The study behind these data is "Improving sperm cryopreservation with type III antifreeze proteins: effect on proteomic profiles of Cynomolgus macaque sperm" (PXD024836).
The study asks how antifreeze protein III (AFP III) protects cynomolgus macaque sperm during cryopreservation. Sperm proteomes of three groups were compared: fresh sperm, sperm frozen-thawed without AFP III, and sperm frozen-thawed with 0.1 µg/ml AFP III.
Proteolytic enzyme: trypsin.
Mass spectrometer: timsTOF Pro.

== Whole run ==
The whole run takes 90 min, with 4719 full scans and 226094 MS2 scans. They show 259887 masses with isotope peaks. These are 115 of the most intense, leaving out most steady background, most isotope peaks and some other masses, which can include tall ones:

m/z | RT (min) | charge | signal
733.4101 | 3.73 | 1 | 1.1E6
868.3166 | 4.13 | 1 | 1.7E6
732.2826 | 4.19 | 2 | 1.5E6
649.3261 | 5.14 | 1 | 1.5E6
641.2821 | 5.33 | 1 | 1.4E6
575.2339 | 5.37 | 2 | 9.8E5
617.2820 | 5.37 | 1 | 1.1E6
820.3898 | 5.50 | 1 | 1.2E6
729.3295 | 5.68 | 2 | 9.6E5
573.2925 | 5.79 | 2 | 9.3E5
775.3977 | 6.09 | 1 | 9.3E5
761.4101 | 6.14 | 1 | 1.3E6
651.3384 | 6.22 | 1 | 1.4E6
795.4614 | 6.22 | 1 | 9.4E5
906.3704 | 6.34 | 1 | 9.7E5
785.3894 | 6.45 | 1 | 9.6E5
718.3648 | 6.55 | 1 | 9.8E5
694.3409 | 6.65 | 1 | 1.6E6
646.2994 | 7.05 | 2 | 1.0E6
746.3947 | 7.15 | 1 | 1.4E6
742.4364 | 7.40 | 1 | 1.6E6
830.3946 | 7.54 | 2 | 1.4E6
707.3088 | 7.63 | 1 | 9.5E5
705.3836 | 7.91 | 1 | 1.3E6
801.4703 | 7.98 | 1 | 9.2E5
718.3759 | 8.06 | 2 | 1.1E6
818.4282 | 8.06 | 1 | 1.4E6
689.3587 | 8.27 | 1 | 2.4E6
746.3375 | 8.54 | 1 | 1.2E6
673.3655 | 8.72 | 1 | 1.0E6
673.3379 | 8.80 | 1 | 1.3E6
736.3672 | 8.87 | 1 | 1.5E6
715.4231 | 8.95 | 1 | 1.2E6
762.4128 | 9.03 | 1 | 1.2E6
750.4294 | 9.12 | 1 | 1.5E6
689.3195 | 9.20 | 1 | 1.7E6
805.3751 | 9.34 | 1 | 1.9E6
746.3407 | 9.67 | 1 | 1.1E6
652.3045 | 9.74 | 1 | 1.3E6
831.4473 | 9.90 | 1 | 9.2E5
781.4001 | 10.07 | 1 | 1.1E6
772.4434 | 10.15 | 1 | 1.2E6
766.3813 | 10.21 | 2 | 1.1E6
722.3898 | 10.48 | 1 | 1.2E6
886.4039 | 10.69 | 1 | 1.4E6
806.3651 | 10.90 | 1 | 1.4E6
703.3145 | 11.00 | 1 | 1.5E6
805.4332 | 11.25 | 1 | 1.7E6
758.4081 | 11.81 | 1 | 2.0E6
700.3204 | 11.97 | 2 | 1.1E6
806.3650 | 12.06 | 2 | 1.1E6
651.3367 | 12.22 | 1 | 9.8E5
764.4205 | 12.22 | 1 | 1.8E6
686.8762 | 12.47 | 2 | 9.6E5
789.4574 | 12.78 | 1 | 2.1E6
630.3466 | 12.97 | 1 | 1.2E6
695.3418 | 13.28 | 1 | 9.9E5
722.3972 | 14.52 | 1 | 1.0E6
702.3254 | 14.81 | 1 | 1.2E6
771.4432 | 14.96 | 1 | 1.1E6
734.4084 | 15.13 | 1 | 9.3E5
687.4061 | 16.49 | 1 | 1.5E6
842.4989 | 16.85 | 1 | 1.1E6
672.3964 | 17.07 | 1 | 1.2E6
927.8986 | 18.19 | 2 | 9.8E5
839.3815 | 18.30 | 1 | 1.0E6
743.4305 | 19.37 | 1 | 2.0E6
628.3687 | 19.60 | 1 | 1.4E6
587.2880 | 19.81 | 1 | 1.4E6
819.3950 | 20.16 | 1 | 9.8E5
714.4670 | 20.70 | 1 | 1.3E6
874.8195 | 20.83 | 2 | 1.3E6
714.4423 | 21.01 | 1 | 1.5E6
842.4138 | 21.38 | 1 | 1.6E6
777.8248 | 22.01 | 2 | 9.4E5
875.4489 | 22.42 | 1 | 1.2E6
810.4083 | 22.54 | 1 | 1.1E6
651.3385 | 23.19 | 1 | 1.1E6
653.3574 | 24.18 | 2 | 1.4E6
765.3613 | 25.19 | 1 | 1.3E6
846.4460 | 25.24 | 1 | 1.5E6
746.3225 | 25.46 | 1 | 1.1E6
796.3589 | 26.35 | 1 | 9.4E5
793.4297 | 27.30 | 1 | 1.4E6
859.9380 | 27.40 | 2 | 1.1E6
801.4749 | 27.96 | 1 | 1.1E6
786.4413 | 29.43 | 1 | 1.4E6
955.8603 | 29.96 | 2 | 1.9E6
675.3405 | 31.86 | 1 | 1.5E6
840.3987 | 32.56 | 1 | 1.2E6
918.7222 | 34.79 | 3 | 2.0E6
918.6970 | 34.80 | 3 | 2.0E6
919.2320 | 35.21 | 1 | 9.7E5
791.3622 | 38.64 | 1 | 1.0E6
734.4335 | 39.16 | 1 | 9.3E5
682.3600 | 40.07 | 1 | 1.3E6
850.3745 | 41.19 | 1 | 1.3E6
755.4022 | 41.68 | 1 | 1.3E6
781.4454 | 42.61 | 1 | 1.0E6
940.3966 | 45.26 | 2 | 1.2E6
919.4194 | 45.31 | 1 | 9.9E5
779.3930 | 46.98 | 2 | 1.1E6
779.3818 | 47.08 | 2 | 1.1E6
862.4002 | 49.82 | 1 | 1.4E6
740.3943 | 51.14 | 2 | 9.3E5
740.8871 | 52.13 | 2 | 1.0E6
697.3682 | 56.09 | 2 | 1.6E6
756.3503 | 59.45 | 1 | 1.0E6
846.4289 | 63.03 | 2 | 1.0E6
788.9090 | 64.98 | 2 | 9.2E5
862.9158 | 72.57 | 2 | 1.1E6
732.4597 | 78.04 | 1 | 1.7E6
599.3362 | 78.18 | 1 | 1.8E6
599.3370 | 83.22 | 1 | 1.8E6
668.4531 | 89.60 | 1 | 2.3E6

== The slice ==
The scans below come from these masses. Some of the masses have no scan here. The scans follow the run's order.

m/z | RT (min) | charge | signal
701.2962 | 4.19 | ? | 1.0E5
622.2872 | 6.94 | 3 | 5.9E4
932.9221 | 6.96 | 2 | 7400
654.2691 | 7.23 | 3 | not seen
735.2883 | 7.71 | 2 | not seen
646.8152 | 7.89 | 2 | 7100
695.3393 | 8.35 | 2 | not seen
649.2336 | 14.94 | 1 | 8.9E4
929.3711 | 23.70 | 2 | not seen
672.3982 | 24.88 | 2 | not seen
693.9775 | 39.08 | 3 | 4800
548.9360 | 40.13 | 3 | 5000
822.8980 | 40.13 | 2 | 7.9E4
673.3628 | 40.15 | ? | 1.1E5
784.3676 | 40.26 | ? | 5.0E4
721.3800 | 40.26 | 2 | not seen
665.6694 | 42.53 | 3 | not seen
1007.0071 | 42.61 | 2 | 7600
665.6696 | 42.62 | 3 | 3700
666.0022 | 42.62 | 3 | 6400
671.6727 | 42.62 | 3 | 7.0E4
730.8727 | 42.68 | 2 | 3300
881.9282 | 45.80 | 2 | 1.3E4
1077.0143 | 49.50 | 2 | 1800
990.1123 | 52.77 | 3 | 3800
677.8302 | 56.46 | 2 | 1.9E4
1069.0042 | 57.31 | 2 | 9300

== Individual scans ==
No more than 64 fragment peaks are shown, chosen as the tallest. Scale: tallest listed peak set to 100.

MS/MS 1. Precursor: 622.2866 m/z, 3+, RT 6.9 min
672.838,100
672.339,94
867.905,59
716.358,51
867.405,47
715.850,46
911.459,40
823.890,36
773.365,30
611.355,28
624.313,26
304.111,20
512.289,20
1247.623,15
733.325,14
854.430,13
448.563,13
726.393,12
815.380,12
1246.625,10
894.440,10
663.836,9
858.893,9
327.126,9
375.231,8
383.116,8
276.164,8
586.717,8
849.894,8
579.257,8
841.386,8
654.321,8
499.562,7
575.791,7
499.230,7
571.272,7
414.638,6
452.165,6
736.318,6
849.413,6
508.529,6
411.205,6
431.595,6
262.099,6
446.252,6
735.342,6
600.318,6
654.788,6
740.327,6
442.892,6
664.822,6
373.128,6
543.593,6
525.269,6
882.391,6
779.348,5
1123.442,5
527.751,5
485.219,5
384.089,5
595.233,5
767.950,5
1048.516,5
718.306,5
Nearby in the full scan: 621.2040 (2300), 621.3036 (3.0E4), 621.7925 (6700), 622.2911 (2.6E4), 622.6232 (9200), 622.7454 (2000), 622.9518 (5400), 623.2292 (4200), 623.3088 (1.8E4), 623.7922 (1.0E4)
Fragment assignments: 276.16 y2, 375.23 y3, 512.29 y4, 611.36 y5, 911.46 y8, 1048.52 y9, 1246.63 y11, 672.34 y12 2+, 715.85 y13 2+, 773.37 y14 2+, 823.89 y15 2+, 867.41 y16 2+, 894.44 y8-NH3, 815.38 y15-NH3 2+, 858.89 y16-NH3 2+, 304.11 internal STD, 672.84 y12 2+ M+1, 716.36 y13 2+ M+1, 867.91 y16 2+ M+1, 1247.62 y11 M+1
Proposed peptide: MSTDSPPTHGQDVHVTR
Conf.: 99%

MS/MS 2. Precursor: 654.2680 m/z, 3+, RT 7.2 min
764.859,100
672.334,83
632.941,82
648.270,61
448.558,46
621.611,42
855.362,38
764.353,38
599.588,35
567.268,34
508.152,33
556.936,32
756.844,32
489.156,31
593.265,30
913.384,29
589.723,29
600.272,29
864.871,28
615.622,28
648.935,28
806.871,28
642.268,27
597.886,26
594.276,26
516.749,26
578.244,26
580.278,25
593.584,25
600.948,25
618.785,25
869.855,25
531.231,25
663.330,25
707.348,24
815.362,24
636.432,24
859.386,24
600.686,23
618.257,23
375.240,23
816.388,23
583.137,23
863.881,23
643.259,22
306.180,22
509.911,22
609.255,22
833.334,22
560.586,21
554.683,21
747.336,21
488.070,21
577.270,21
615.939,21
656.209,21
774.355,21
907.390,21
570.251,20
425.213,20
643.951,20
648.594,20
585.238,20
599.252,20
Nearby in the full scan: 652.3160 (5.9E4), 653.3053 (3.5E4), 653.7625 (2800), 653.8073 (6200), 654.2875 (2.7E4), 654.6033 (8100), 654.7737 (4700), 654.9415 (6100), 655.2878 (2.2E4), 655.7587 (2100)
Fragment assignments: no ion series assigned
Proposed peptide: none found

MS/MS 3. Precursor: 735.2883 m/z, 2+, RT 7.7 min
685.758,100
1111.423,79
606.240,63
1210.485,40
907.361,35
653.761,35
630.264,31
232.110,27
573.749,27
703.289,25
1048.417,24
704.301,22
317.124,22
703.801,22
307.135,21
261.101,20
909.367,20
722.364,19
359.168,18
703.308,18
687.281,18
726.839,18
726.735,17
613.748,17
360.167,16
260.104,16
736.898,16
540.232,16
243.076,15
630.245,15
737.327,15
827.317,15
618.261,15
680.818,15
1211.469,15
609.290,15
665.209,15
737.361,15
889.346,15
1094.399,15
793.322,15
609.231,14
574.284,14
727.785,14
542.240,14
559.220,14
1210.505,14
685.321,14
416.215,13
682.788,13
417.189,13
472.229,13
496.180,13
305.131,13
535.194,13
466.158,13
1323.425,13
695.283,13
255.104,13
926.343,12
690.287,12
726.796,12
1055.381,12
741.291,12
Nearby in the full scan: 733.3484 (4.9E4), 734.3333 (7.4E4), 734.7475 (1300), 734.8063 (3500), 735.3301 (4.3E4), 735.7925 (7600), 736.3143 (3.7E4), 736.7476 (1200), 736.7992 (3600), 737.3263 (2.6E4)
Fragment assignments: 307.14 y2, 559.22 y4, 630.26 y5, 793.32 y6, 907.36 y7, 1111.42 y9, 1210.51 y10, 685.76 y11 2+, 260.10 b2, 359.17 b3, 889.35 y7-H2O, 1094.40 y9-NH3, 653.76 y11-CH4SO 2+, 232.11 a2, 726.80 prec-NH3 2+, 317.12 internal C[+57.0215]VG, 496.18 internal M[+15.9949]NYA
Proposed peptide: VC[+57.0215]VGM[+15.9949]NYADHC[+57.0215]K
Conf.: 90%

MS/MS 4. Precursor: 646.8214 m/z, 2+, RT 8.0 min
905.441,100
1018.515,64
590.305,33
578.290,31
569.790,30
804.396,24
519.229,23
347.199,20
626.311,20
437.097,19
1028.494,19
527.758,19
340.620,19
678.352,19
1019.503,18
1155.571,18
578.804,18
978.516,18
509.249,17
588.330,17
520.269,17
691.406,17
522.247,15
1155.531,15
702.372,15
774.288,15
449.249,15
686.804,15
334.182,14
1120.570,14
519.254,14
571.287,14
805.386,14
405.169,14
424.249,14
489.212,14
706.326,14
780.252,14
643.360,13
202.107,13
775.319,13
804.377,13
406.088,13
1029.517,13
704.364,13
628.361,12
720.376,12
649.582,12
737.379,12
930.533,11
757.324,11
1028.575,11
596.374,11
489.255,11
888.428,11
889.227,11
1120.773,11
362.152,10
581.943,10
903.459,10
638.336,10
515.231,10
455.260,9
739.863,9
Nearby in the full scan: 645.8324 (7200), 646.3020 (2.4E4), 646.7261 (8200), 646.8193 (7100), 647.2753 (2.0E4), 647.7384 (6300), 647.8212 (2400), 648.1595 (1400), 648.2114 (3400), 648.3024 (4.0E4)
Fragment assignments: 519.25 y5, 804.40 y7, 905.44 y8, 1018.52 y9, 1155.57 y10, 578.29 y10 2+, 489.26 b4, 588.33 b5, 509.25 b9 2+, 888.43 y8-NH3, 569.79 y10-NH3 2+
Proposed peptide: HHITVWGEGTR
Conf.: 99%

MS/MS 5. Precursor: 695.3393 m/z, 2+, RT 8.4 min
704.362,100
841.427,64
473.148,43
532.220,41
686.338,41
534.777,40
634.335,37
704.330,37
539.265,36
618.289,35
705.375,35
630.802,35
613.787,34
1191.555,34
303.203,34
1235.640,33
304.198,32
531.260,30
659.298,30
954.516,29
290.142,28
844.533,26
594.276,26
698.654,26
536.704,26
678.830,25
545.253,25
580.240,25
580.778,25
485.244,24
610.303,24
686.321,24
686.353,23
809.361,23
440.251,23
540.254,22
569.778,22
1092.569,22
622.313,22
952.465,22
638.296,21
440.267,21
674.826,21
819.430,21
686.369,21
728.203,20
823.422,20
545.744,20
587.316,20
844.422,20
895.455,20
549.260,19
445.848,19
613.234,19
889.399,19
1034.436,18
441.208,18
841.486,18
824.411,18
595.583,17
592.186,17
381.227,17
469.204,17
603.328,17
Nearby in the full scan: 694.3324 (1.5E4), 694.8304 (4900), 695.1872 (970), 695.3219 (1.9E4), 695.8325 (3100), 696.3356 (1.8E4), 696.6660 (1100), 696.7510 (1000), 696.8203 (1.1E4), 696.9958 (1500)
Fragment assignments: 303.20 y3, 440.27 y4, 603.33 y5, 704.36 y6, 841.43 y7, 954.52 y8, 534.78 y9 2+, 549.26 b5, 686.32 b6, 686.37 y6-H2O, 823.42 y7-H2O, 824.41 y7-NH3, 569.78 y10-NH3 2+, 531.26 b5-H2O, 613.79 b11-NH3 2+, 686.34 prec-H2O 2+
Proposed peptide: FSSNIHTYHVGK
Conf.: 99%

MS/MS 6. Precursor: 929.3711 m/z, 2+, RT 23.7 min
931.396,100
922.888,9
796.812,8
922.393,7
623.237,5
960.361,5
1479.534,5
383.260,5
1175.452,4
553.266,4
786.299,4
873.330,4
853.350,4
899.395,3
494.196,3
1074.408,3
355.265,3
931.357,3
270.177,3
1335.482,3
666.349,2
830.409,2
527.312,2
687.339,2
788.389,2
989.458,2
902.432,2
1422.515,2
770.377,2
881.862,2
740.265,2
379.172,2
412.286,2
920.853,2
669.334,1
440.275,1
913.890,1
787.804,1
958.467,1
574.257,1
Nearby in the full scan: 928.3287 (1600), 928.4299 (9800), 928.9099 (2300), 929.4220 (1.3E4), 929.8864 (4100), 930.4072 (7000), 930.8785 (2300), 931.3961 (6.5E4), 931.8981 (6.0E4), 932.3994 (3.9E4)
Fragment assignments: 553.27 y4, 666.35 y5, 920.85 prec-NH3 2+
Proposed peptide: C[+57.0215]SC[+57.0215]SYNEQYLNTYR
Conf.: 60%

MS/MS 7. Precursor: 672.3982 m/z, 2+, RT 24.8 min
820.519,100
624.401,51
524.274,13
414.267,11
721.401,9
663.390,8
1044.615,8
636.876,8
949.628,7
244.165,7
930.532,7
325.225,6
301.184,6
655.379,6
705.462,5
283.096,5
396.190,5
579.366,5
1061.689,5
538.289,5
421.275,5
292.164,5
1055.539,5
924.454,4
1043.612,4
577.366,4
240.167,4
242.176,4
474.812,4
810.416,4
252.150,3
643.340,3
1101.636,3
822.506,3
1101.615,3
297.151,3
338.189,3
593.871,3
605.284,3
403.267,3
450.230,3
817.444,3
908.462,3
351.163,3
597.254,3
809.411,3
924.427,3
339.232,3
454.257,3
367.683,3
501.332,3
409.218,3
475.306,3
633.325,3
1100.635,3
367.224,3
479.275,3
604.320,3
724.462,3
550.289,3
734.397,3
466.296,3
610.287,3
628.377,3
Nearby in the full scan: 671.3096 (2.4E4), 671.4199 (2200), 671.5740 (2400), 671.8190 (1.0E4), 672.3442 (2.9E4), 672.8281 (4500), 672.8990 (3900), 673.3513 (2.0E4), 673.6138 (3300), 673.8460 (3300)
Fragment assignments: 244.17 y2, 301.18 y3, 414.27 y4, 817.44 b10, 930.53 b11, 1043.61 b12, 1100.64 b13, 240.17 a3, 663.39 prec-H2O 2+, 1101.64 b13 M+1
Proposed peptide: GLPGLPGAPGLLGPK
Conf.: 85%

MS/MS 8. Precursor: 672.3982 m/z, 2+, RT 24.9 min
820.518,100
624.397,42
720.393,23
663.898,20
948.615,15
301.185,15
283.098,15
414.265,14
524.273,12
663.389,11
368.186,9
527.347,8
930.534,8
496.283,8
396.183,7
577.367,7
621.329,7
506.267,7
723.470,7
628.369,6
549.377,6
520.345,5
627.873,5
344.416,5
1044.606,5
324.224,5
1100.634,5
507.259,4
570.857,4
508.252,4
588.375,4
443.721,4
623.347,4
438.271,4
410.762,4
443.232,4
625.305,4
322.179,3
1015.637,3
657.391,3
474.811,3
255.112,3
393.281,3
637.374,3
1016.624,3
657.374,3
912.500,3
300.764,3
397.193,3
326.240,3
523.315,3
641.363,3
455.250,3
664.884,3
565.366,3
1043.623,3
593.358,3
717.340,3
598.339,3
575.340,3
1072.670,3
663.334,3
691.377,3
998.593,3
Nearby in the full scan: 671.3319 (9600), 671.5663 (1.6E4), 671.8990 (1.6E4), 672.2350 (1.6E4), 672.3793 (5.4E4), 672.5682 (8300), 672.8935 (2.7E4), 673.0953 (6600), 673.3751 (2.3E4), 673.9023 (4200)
The same precursor as scan 7 and at about the same time. Recurring here: that scan's b11, b12, b13, y3 and y4.
Fragment assignments: 301.19 y3, 414.27 y4, 527.35 y5, 438.27 b5, 663.39 b8, 930.53 b11, 1043.62 b12, 1100.63 b13, 663.90 prec-NH3 2+
Proposed peptide: GLPGLPGAPGLLGPK
Conf.: 90%

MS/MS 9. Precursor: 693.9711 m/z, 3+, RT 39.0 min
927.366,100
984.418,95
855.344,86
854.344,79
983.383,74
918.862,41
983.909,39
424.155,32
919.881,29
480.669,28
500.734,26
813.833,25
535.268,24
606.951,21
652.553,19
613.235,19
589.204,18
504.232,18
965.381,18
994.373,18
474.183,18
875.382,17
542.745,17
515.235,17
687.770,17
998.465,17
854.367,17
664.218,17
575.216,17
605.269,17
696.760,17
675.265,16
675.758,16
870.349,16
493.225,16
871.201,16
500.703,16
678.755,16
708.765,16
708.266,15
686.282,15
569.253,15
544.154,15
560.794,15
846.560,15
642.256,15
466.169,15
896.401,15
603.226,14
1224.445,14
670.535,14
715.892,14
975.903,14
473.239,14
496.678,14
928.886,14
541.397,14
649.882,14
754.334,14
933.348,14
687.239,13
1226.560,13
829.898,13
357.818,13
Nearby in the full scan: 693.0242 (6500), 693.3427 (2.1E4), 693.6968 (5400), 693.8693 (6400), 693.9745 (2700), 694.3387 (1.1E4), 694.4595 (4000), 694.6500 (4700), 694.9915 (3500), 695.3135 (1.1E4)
Fragment assignments: 854.34 y7, 983.38 y8, 870.35 y15 2+, 927.37 y16 2+, 983.91 y17 2+, 998.47 b9, 1226.56 b11, 575.22 y5-NH3, 965.38 y8-H2O, 918.86 y16-NH3 2+, 605.27 b11-NH3 2+, 424.16 internal NN[+0.9840]GH, 855.34 y7 M+1
Proposed peptide: ILNN[+0.9840]GHSFNVEFDDSQDK
Conf.: 65%
Not ruled out: ILNNGHSFN[+0.9840]VEFDDSQDK (confidence 20%)
Same sequence; the site is what is uncertain.

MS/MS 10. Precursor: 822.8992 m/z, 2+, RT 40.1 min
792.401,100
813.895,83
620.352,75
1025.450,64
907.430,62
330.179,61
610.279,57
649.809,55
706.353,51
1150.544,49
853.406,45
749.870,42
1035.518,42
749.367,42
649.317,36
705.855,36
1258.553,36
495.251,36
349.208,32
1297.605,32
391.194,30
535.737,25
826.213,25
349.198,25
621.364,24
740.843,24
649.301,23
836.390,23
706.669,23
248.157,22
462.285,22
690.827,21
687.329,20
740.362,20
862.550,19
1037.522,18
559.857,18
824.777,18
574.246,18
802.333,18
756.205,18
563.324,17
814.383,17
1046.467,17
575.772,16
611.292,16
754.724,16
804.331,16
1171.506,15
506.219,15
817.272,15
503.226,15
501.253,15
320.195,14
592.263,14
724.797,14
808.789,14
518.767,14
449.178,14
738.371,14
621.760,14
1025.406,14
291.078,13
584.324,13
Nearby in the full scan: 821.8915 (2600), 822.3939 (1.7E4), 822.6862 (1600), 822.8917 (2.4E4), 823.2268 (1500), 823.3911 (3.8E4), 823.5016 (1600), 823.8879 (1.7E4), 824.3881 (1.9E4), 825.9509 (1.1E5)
Fragment assignments: 248.16 y2, 349.21 y3, 462.29 y4, 563.32 y5, 620.35 y6, 792.40 y8, 907.43 y9, 1035.52 y10, 1150.54 y11, 575.77 y11 2+, 1297.61 y12, 649.32 y12 2+, 705.86 y13 2+, 749.37 y14 2+, 495.25 b4, 610.28 b5, 738.37 b6, 853.41 b7, 1025.45 b9, 592.26 b11 2+, 749.87 b14 2+, 740.36 y14-H2O 2+, 330.18 b3-H2O, 836.39 b7-NH3, 690.83 b13-NH3 2+, 740.84 b14-H2O 2+, 320.20 a3, 813.90 prec-H2O 2+, 814.38 prec-NH3 2+, 391.19 internal FDK, 506.22 internal FDKD, 706.35 y13 2+ M+1
Proposed peptide: FSLFDKDGDGTITTK
Conf.: 99%

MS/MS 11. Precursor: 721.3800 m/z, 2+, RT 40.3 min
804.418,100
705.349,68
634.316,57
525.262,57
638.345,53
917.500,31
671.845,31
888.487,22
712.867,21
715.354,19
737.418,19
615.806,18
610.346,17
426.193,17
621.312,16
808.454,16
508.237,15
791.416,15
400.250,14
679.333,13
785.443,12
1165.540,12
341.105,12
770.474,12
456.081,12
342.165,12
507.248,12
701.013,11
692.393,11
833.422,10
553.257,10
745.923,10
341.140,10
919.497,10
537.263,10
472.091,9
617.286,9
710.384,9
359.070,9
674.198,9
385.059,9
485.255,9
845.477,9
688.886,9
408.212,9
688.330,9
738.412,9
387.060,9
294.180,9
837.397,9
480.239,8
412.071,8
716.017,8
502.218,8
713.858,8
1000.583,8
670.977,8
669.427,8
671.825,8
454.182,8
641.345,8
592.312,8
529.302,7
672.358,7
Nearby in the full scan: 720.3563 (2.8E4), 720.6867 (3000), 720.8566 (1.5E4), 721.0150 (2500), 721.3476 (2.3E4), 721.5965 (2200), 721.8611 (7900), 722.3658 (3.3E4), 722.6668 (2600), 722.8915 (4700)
Fragment assignments: 294.18 y2, 537.26 y4, 634.32 y5, 705.35 y6, 804.42 y7, 917.50 y8, 671.85 y12 2+, 525.26 b5, 638.35 b6, 737.42 b7, 808.45 b8, 617.29 y5-NH3, 688.33 y6-NH3, 507.25 b5-H2O, 508.24 b5-NH3, 621.31 b6-NH3, 791.42 b8-NH3, 610.35 a6, 712.87 prec-NH3 2+, 341.14 internal PEN, 426.19 internal LT[-18.0106]ND
Proposed peptide: VLT[-18.0106]NDIVAPENFK
Conf.: 55%
Not ruled out: VLTND[-18.0106]IVAPENFK (confidence 30%)
Same sequence; the site is what is uncertain.

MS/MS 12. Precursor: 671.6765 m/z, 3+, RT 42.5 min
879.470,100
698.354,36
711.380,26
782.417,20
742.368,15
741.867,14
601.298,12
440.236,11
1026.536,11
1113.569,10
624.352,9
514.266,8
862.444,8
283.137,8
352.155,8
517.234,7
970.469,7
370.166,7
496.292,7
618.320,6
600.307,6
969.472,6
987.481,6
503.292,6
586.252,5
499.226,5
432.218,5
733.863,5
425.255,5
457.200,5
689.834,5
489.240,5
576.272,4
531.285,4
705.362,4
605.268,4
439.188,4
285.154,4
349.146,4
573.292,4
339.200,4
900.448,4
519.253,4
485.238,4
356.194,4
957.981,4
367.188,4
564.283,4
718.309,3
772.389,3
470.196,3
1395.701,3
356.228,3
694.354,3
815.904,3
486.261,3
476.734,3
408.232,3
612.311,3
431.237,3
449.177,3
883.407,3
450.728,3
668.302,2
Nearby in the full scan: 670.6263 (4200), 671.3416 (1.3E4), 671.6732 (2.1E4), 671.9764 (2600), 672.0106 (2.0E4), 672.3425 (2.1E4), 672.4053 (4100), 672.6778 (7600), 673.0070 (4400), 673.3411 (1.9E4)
Fragment assignments: 425.26 y3, 496.29 y4, 624.35 y5, 711.38 y6, 356.19 y6 2+, 782.42 y7, 879.47 y8, 440.24 y8 2+, 1026.54 y9, 1113.57 y10, 1395.70 y13, 698.35 y13 2+, 741.87 y14 2+, 531.29 b5, 618.32 b6, 772.39 b8, 900.45 b9, 987.48 b10, 408.23 y3-NH3, 694.35 y6-NH3, 862.44 y8-NH3, 431.24 y8-H2O 2+, 612.31 y11-H2O 2+, 689.83 y13-NH3 2+, 367.19 b4-NH3, 514.27 b5-NH3, 600.31 b6-H2O, 601.30 b6-NH3, 969.47 b10-H2O, 503.29 a5, 283.14 internal PGQ, 285.15 internal GLN, 349.15 internal NFS, 370.17 internal SPGQ, 432.22 internal GLNF, 517.23 internal PGQSF, 742.37 y14 2+ M+1, 970.47 b10-H2O M+1
Proposed peptide: VGLNFSPGQSFPASQAHLR
Conf.: 99%

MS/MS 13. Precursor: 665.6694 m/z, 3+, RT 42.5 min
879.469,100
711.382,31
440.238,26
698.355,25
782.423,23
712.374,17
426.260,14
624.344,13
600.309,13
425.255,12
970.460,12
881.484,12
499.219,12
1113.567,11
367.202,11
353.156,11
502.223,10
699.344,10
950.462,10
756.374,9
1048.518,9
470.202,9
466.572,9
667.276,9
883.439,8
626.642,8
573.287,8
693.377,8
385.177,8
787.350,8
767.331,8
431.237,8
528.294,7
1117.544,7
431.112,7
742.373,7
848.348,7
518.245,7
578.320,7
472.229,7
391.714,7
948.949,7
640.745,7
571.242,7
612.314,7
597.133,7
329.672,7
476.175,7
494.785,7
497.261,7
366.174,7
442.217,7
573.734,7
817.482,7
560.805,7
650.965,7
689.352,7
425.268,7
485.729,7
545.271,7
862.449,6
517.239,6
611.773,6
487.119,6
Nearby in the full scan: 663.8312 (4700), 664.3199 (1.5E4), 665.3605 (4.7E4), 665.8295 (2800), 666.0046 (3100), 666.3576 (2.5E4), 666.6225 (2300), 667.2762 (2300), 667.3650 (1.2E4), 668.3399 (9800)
Fragment assignments: 425.26 y3, 624.34 y5, 711.38 y6, 782.42 y7, 391.71 y7 2+, 879.47 y8, 440.24 y8 2+, 1113.57 y10, 698.36 y13 2+, 600.31 b6, 693.38 y6-H2O, 862.45 y8-NH3, 431.24 y8-H2O 2+, 612.31 y11-H2O 2+, 689.35 y13-H2O 2+, 367.20 b4-NH3, 517.24 internal PGQSF
Proposed peptide: VGLNFS[-18.0106]PGQSFPASQAHLR
Conf.: 30%

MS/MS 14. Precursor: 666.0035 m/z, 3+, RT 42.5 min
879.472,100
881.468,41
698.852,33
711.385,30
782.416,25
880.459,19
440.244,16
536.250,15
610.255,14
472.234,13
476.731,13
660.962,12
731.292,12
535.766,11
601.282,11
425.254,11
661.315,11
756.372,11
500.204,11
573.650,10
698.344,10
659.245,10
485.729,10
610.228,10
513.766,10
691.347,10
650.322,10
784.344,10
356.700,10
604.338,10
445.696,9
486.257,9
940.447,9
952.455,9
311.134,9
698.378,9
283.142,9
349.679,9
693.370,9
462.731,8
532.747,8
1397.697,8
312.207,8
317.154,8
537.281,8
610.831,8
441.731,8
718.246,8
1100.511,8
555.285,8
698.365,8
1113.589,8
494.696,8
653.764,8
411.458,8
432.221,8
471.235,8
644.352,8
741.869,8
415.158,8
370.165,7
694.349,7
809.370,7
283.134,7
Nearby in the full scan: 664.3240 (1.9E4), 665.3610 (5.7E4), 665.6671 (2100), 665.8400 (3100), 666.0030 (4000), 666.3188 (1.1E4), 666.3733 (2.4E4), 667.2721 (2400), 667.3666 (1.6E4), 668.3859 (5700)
Fragment assignments: 425.25 y3, 711.39 y6, 782.42 y7, 879.47 y8, 440.24 y8 2+, 513.77 y9 2+, 1113.59 y10, 698.37 y13 2+, 741.87 y14 2+, 601.28 b6, 698.34 b7, 693.37 y6-H2O, 694.35 y6-NH3, 940.45 y18-NH3 2+, 952.46 b10-H2O, 1100.51 b11-NH3
Proposed peptide: VGLN[-17.0265]FSPGQSFPASQAHLR
Conf.: 35%

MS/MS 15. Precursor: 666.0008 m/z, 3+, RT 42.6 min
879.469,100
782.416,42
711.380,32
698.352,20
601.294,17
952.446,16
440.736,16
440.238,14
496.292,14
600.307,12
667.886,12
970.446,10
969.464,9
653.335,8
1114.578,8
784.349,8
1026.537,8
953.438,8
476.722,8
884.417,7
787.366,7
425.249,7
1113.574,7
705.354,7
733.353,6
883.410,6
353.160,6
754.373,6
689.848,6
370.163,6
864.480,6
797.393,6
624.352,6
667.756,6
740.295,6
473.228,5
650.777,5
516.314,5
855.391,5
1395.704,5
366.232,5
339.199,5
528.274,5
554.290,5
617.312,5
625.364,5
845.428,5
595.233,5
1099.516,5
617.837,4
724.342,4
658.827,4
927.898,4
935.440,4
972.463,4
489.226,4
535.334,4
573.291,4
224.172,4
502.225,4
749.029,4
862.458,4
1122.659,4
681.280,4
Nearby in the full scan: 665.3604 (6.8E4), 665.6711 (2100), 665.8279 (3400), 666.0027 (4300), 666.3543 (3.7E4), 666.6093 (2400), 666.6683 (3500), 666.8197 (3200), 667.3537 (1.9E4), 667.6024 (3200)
Against scan 12, this peptide measures about 17.03 Da lighter. Shared peaks include that scan's y4, y5, y6, y7, y8, y8 2+, y9 and y10. Shifted by that mass, divided by the ion's charge: that scan's b9 to 883.41, b10 to 970.45, y14 2+ to 733.35.
Fragment assignments: 496.29 y4, 624.35 y5, 711.38 y6, 782.42 y7, 879.47 y8, 440.24 y8 2+, 1026.54 y9, 1113.57 y10, 733.35 y14 2+, 883.41 b9, 970.45 b10, 724.34 y14-H2O 2+, 855.39 y16-NH3 2+, 600.31 b6-H2O, 601.29 b6-NH3, 754.37 b8-H2O, 952.45 b10-H2O, 1099.52 b11-H2O, 440.74 y8 2+ M+1, 1114.58 y10 M+1
Proposed peptide: VGLNFSPGQ[-17.0265]SFPASQAHLR
Conf.: 70%

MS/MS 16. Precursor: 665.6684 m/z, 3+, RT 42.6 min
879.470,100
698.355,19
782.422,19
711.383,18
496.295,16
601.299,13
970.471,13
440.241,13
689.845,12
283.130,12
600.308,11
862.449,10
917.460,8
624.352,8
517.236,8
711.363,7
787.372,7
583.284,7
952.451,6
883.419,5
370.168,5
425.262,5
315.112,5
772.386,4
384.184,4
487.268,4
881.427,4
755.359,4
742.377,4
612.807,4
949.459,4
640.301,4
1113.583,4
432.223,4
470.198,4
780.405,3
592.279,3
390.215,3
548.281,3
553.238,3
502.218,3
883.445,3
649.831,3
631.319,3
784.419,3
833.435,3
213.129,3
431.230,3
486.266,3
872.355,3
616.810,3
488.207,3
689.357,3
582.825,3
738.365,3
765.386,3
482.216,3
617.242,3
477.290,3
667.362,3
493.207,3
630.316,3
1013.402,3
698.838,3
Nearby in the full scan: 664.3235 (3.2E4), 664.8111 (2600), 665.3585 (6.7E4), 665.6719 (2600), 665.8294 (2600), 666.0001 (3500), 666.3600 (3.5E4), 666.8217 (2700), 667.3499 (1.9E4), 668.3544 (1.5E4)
Compared with scan 12, the neutral mass is about 18.02 Da lighter. The peaks in common include scan 12's y4, y5, y6, y7, y8, y8 2+, y10 and y13 2+. Shifted by that mass: scan 12's b6 to 600.31.
Fragment assignments: 425.26 y3, 213.13 y3 2+, 496.30 y4, 624.35 y5, 711.38 y6, 782.42 y7, 879.47 y8, 440.24 y8 2+, 1113.58 y10, 649.83 y12 2+, 698.36 y13 2+, 600.31 b6, 765.39 y7-NH3, 862.45 y8-NH3, 431.23 y8-H2O 2+, 548.28 y10-H2O 2+, 612.81 y11-NH3 2+, 689.36 y13-H2O 2+, 689.85 y13-NH3 2+, 583.28 b6-NH3, 952.45 b10-NH3, 370.17 internal PGQS, 384.18 internal PASQ, 432.22 internal GLNF, 517.24 internal PGQSF, 592.28 internal PASQAH
Proposed peptide: VGLNFS[-18.0106]PGQSFPASQAHLR
Conf.: 80%

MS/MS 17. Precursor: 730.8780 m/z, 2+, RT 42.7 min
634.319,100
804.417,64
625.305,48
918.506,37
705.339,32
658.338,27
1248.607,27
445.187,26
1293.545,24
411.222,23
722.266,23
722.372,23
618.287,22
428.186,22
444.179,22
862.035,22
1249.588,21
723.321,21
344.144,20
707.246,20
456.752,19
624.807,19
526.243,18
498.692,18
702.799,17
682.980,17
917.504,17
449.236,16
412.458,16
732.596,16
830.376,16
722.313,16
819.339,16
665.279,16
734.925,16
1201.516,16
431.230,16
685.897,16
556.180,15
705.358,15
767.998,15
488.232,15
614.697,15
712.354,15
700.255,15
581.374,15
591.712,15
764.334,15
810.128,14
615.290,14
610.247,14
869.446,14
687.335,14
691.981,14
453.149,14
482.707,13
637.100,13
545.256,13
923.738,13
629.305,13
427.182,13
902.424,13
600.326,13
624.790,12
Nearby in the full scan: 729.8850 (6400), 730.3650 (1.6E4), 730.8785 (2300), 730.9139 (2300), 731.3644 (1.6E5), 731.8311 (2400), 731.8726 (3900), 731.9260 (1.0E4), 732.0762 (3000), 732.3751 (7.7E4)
Fragment assignments: 634.32 y5, 705.36 y6, 804.42 y7, 917.50 y8, 1248.61 y11, 624.81 y11 2+, 687.34 y6-H2O, 411.22 b4-H2O, 526.24 b5-H2O, 722.37 prec-NH3 2+, 344.14 internal N[+0.9840]DI
Proposed peptide: VLTN[+0.9840]DIVAPENFK
Conf.: 80%

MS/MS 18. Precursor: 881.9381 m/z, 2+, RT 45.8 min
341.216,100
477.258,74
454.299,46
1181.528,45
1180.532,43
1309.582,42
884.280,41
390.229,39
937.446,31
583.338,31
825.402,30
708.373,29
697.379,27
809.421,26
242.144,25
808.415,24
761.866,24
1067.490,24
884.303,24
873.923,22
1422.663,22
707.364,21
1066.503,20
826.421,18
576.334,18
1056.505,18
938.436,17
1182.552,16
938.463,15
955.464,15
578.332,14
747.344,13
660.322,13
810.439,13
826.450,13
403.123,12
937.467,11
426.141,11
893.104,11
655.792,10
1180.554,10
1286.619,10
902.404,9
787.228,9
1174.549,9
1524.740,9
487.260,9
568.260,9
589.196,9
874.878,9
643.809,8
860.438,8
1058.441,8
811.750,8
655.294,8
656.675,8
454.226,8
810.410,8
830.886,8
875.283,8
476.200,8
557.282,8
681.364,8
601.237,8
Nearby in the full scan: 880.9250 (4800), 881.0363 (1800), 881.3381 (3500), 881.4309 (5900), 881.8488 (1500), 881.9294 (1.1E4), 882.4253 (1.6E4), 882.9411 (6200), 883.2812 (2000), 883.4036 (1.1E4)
Fragment assignments: 390.23 y4, 477.26 y5, 576.33 y6, 707.36 y7, 808.42 y8, 937.47 y9, 1066.50 y10, 1180.55 y11, 1309.58 y12, 655.29 y12 2+, 1422.66 y13, 825.40 y15 2+, 242.14 b2, 341.22 b3, 454.30 b4, 583.34 b5, 697.38 b6, 826.42 b7, 955.46 b8, 1056.51 b9, 1286.62 b11, 937.45 b8-H2O, 938.44 b8-NH3, 655.79 y12 2+ M+1
Proposed peptide: LQVLENEETMVSSVGK
Conf.: 99%

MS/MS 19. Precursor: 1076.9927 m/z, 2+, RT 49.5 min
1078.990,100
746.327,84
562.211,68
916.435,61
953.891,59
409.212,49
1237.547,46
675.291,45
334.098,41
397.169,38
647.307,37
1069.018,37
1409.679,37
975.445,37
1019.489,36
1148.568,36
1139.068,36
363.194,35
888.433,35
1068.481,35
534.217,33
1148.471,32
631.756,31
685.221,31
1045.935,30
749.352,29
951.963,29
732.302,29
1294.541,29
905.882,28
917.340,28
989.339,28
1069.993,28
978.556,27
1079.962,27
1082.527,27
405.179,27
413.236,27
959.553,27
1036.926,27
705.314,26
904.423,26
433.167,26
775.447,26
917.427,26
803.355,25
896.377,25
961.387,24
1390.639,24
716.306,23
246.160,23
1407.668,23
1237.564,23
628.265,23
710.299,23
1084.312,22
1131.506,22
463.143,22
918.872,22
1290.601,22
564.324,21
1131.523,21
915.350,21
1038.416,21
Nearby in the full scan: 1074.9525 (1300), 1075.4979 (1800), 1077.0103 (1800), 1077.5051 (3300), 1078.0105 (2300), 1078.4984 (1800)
Fragment assignments: 409.21 y3, 1237.56 y10, 1407.67 y12, 334.10 b3, 433.17 b4, 562.21 b5, 675.29 b6, 746.33 b7, 803.36 b8, 916.44 b9, 1131.52 b11, 1390.64 y12-NH3, 975.45 y17-NH3 2+, 534.22 a5, 888.43 a9, 1068.48 prec-NH3 2+, 413.24 internal VEIA
Proposed peptide: ADM[+15.9949]VEIAGLNTDLQQEYAR
Conf.: 90%

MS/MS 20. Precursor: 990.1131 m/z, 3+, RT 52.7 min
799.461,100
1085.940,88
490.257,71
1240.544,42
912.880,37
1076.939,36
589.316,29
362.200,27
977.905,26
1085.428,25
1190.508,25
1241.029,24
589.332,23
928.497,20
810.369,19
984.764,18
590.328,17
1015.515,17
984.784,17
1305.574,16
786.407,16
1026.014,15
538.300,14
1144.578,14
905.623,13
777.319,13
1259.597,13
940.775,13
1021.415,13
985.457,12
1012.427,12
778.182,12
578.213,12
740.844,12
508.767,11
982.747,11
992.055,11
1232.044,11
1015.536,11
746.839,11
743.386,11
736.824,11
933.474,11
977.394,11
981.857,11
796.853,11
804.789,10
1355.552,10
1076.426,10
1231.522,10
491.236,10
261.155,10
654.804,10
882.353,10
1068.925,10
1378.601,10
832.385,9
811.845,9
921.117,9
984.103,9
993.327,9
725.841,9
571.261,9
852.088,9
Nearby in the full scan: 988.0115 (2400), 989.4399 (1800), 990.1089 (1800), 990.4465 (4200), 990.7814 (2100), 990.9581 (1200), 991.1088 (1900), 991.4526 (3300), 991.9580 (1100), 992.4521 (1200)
Fragment assignments: 261.16 y2, 362.20 y3, 490.26 y4, 589.33 y5, 799.46 y7, 928.50 y8, 1015.54 y9, 1144.58 y10, 1259.60 y11, 538.30 b5, 786.41 b7, 933.47 b8, 912.88 b16 2+, 977.39 b17 2+, 1085.43 b19 2+, 1190.51 b21 2+, 736.82 y13-H2O 2+, 1076.43 b19-H2O 2+, 984.10 prec-H2O 3+
Proposed peptide: SISHIFTFDEEATC[+57.0215]ADESEPLVQTNK
Conf.: 90%

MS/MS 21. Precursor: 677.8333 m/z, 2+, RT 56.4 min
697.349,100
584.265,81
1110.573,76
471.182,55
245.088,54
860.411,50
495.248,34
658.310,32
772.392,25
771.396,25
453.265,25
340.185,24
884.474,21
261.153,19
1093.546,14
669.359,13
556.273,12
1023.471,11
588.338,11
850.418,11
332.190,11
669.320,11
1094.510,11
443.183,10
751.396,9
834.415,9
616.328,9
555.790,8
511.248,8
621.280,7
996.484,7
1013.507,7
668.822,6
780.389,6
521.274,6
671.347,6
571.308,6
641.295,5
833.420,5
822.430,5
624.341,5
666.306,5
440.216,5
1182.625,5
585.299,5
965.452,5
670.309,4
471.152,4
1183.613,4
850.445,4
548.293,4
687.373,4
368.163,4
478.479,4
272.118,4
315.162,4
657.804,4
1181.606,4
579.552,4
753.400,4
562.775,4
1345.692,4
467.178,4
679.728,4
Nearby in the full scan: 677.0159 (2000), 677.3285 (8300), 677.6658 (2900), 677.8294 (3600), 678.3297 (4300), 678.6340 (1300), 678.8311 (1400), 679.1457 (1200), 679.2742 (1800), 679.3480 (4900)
Fragment assignments: 261.15 y2, 332.19 y3, 495.25 y4, 658.31 y5, 771.40 y6, 584.27 b4, 697.35 b5, 860.41 b6, 1023.47 b7, 1094.51 b8, 315.16 y3-NH3, 556.27 a4, 669.36 a5, 668.82 prec-H2O 2+, 669.32 prec-NH3 2+, 440.22 internal LYY, 511.25 internal LYYA
Proposed peptide: EYYKLYYANK
Conf.: 45%
Not ruled out: EYYKYLYANK (confidence 30%)
These differ by one swap of neighbours.

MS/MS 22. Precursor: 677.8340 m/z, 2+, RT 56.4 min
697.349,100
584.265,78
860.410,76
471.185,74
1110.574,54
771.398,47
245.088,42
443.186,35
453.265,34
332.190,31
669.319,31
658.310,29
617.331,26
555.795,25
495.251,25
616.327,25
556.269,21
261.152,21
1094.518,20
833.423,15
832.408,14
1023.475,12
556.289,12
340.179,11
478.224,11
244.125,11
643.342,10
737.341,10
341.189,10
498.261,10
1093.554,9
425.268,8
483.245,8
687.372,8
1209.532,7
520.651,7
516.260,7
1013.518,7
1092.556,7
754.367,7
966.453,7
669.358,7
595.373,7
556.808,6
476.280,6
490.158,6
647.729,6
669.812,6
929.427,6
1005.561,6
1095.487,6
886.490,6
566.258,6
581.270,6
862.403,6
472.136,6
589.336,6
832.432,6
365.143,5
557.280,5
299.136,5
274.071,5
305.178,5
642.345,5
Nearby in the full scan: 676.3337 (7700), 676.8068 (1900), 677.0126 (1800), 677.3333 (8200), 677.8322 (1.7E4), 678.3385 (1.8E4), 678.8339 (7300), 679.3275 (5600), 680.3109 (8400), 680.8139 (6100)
Fragment assignments: 261.15 y2, 332.19 y3, 495.25 y4, 771.40 y6, 584.27 b4, 860.41 b6, 1023.48 b7, 1094.52 b8, 244.13 y2-NH3, 478.22 y4-NH3, 754.37 y6-NH3, 566.26 b4-H2O, 556.27 a4, 669.32 prec-NH3 2+
Proposed peptide: EYYKYLYANK
Conf.: 75%
Not ruled out: EYYKLYYANK (confidence 15%)
These differ by one swap of neighbours.

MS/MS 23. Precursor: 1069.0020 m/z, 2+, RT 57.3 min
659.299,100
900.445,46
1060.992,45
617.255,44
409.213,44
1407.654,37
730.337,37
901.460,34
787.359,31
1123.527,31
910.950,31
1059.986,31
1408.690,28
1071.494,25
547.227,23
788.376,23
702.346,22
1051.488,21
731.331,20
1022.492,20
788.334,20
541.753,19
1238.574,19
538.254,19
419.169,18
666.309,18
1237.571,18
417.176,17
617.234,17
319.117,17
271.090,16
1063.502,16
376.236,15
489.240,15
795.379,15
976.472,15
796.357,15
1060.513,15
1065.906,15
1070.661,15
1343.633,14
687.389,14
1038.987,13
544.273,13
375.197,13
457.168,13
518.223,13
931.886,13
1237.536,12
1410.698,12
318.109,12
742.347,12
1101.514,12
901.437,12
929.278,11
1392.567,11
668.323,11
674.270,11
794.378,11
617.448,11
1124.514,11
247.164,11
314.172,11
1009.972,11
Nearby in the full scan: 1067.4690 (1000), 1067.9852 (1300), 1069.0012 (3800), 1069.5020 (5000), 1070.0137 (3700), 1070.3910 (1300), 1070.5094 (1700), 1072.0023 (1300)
Compared with scan 19, the neutral mass is about 15.98 Da lighter. Shared peaks include scan 19's y3, y10 and y12. Shifted by that mass: that scan's b3 to 318.11, b4 to 417.18, b6 to 659.30, b7 to 730.34, b8 to 787.36.
Fragment assignments: 409.21 y3, 538.25 y4, 666.31 y5, 794.38 y6, 1022.49 y8, 1123.53 y9, 1237.57 y10, 1407.65 y12, 318.11 b3, 417.18 b4, 659.30 b6, 730.34 b7, 787.36 b8, 900.45 b9, 1343.63 b13, 731.33 y13-NH3 2+, 901.46 y16-H2O 2+, 702.35 a7, 1059.99 prec-H2O 2+, 1238.57 y10 M+1
Proposed peptide: ADMVEIAGLNTDLQQEYAR
Conf.: 99%

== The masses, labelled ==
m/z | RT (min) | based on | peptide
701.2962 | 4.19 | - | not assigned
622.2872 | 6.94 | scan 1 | MSTDSPPTHGQDVHVTR
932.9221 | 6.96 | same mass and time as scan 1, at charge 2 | MSTDSPPTHGQDVHVTR
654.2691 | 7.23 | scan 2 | not assigned
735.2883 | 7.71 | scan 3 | VC[+57.0215]VGM[+15.9949]NYADHC[+57.0215]K
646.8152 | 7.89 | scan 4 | HHITVWGEGTR
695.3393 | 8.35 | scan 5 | FSSNIHTYHVGK
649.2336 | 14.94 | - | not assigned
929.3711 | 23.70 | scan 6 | C[+57.0215]SC[+57.0215]SYNEQYLNTYR (uncertain)
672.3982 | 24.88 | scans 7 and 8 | GLPGLPGAPGLLGPK
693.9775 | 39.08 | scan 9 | ILNN[+0.9840]GHSFNVEFDDSQDK (site uncertain)
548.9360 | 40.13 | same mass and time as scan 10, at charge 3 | FSLFDKDGDGTITTK
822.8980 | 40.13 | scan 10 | FSLFDKDGDGTITTK
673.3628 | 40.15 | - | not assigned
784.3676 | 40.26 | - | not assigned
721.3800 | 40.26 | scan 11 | VLT[-18.0106]NDIVAPENFK (site uncertain)
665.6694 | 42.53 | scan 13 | VGLNFS[-18.0106]PGQSFPASQAHLR (only a guess)
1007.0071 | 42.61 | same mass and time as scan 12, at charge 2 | VGLNFSPGQSFPASQAHLR
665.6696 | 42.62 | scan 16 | VGLNFS[-18.0106]PGQSFPASQAHLR (uncertain)
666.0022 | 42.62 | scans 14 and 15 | VGLNFSPGQ[-17.0265]SFPASQAHLR (uncertain)
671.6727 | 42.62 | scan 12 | VGLNFSPGQSFPASQAHLR
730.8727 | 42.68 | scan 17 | VLTN[+0.9840]DIVAPENFK (uncertain)
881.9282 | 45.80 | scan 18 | LQVLENEETMVSSVGK
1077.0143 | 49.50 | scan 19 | ADM[+15.9949]VEIAGLNTDLQQEYAR
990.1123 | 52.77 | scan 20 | SISHIFTFDEEATC[+57.0215]ADESEPLVQTNK
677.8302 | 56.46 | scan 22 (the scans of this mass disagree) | EYYKYLYANK (uncertain)
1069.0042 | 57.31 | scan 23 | ADMVEIAGLNTDLQQEYAR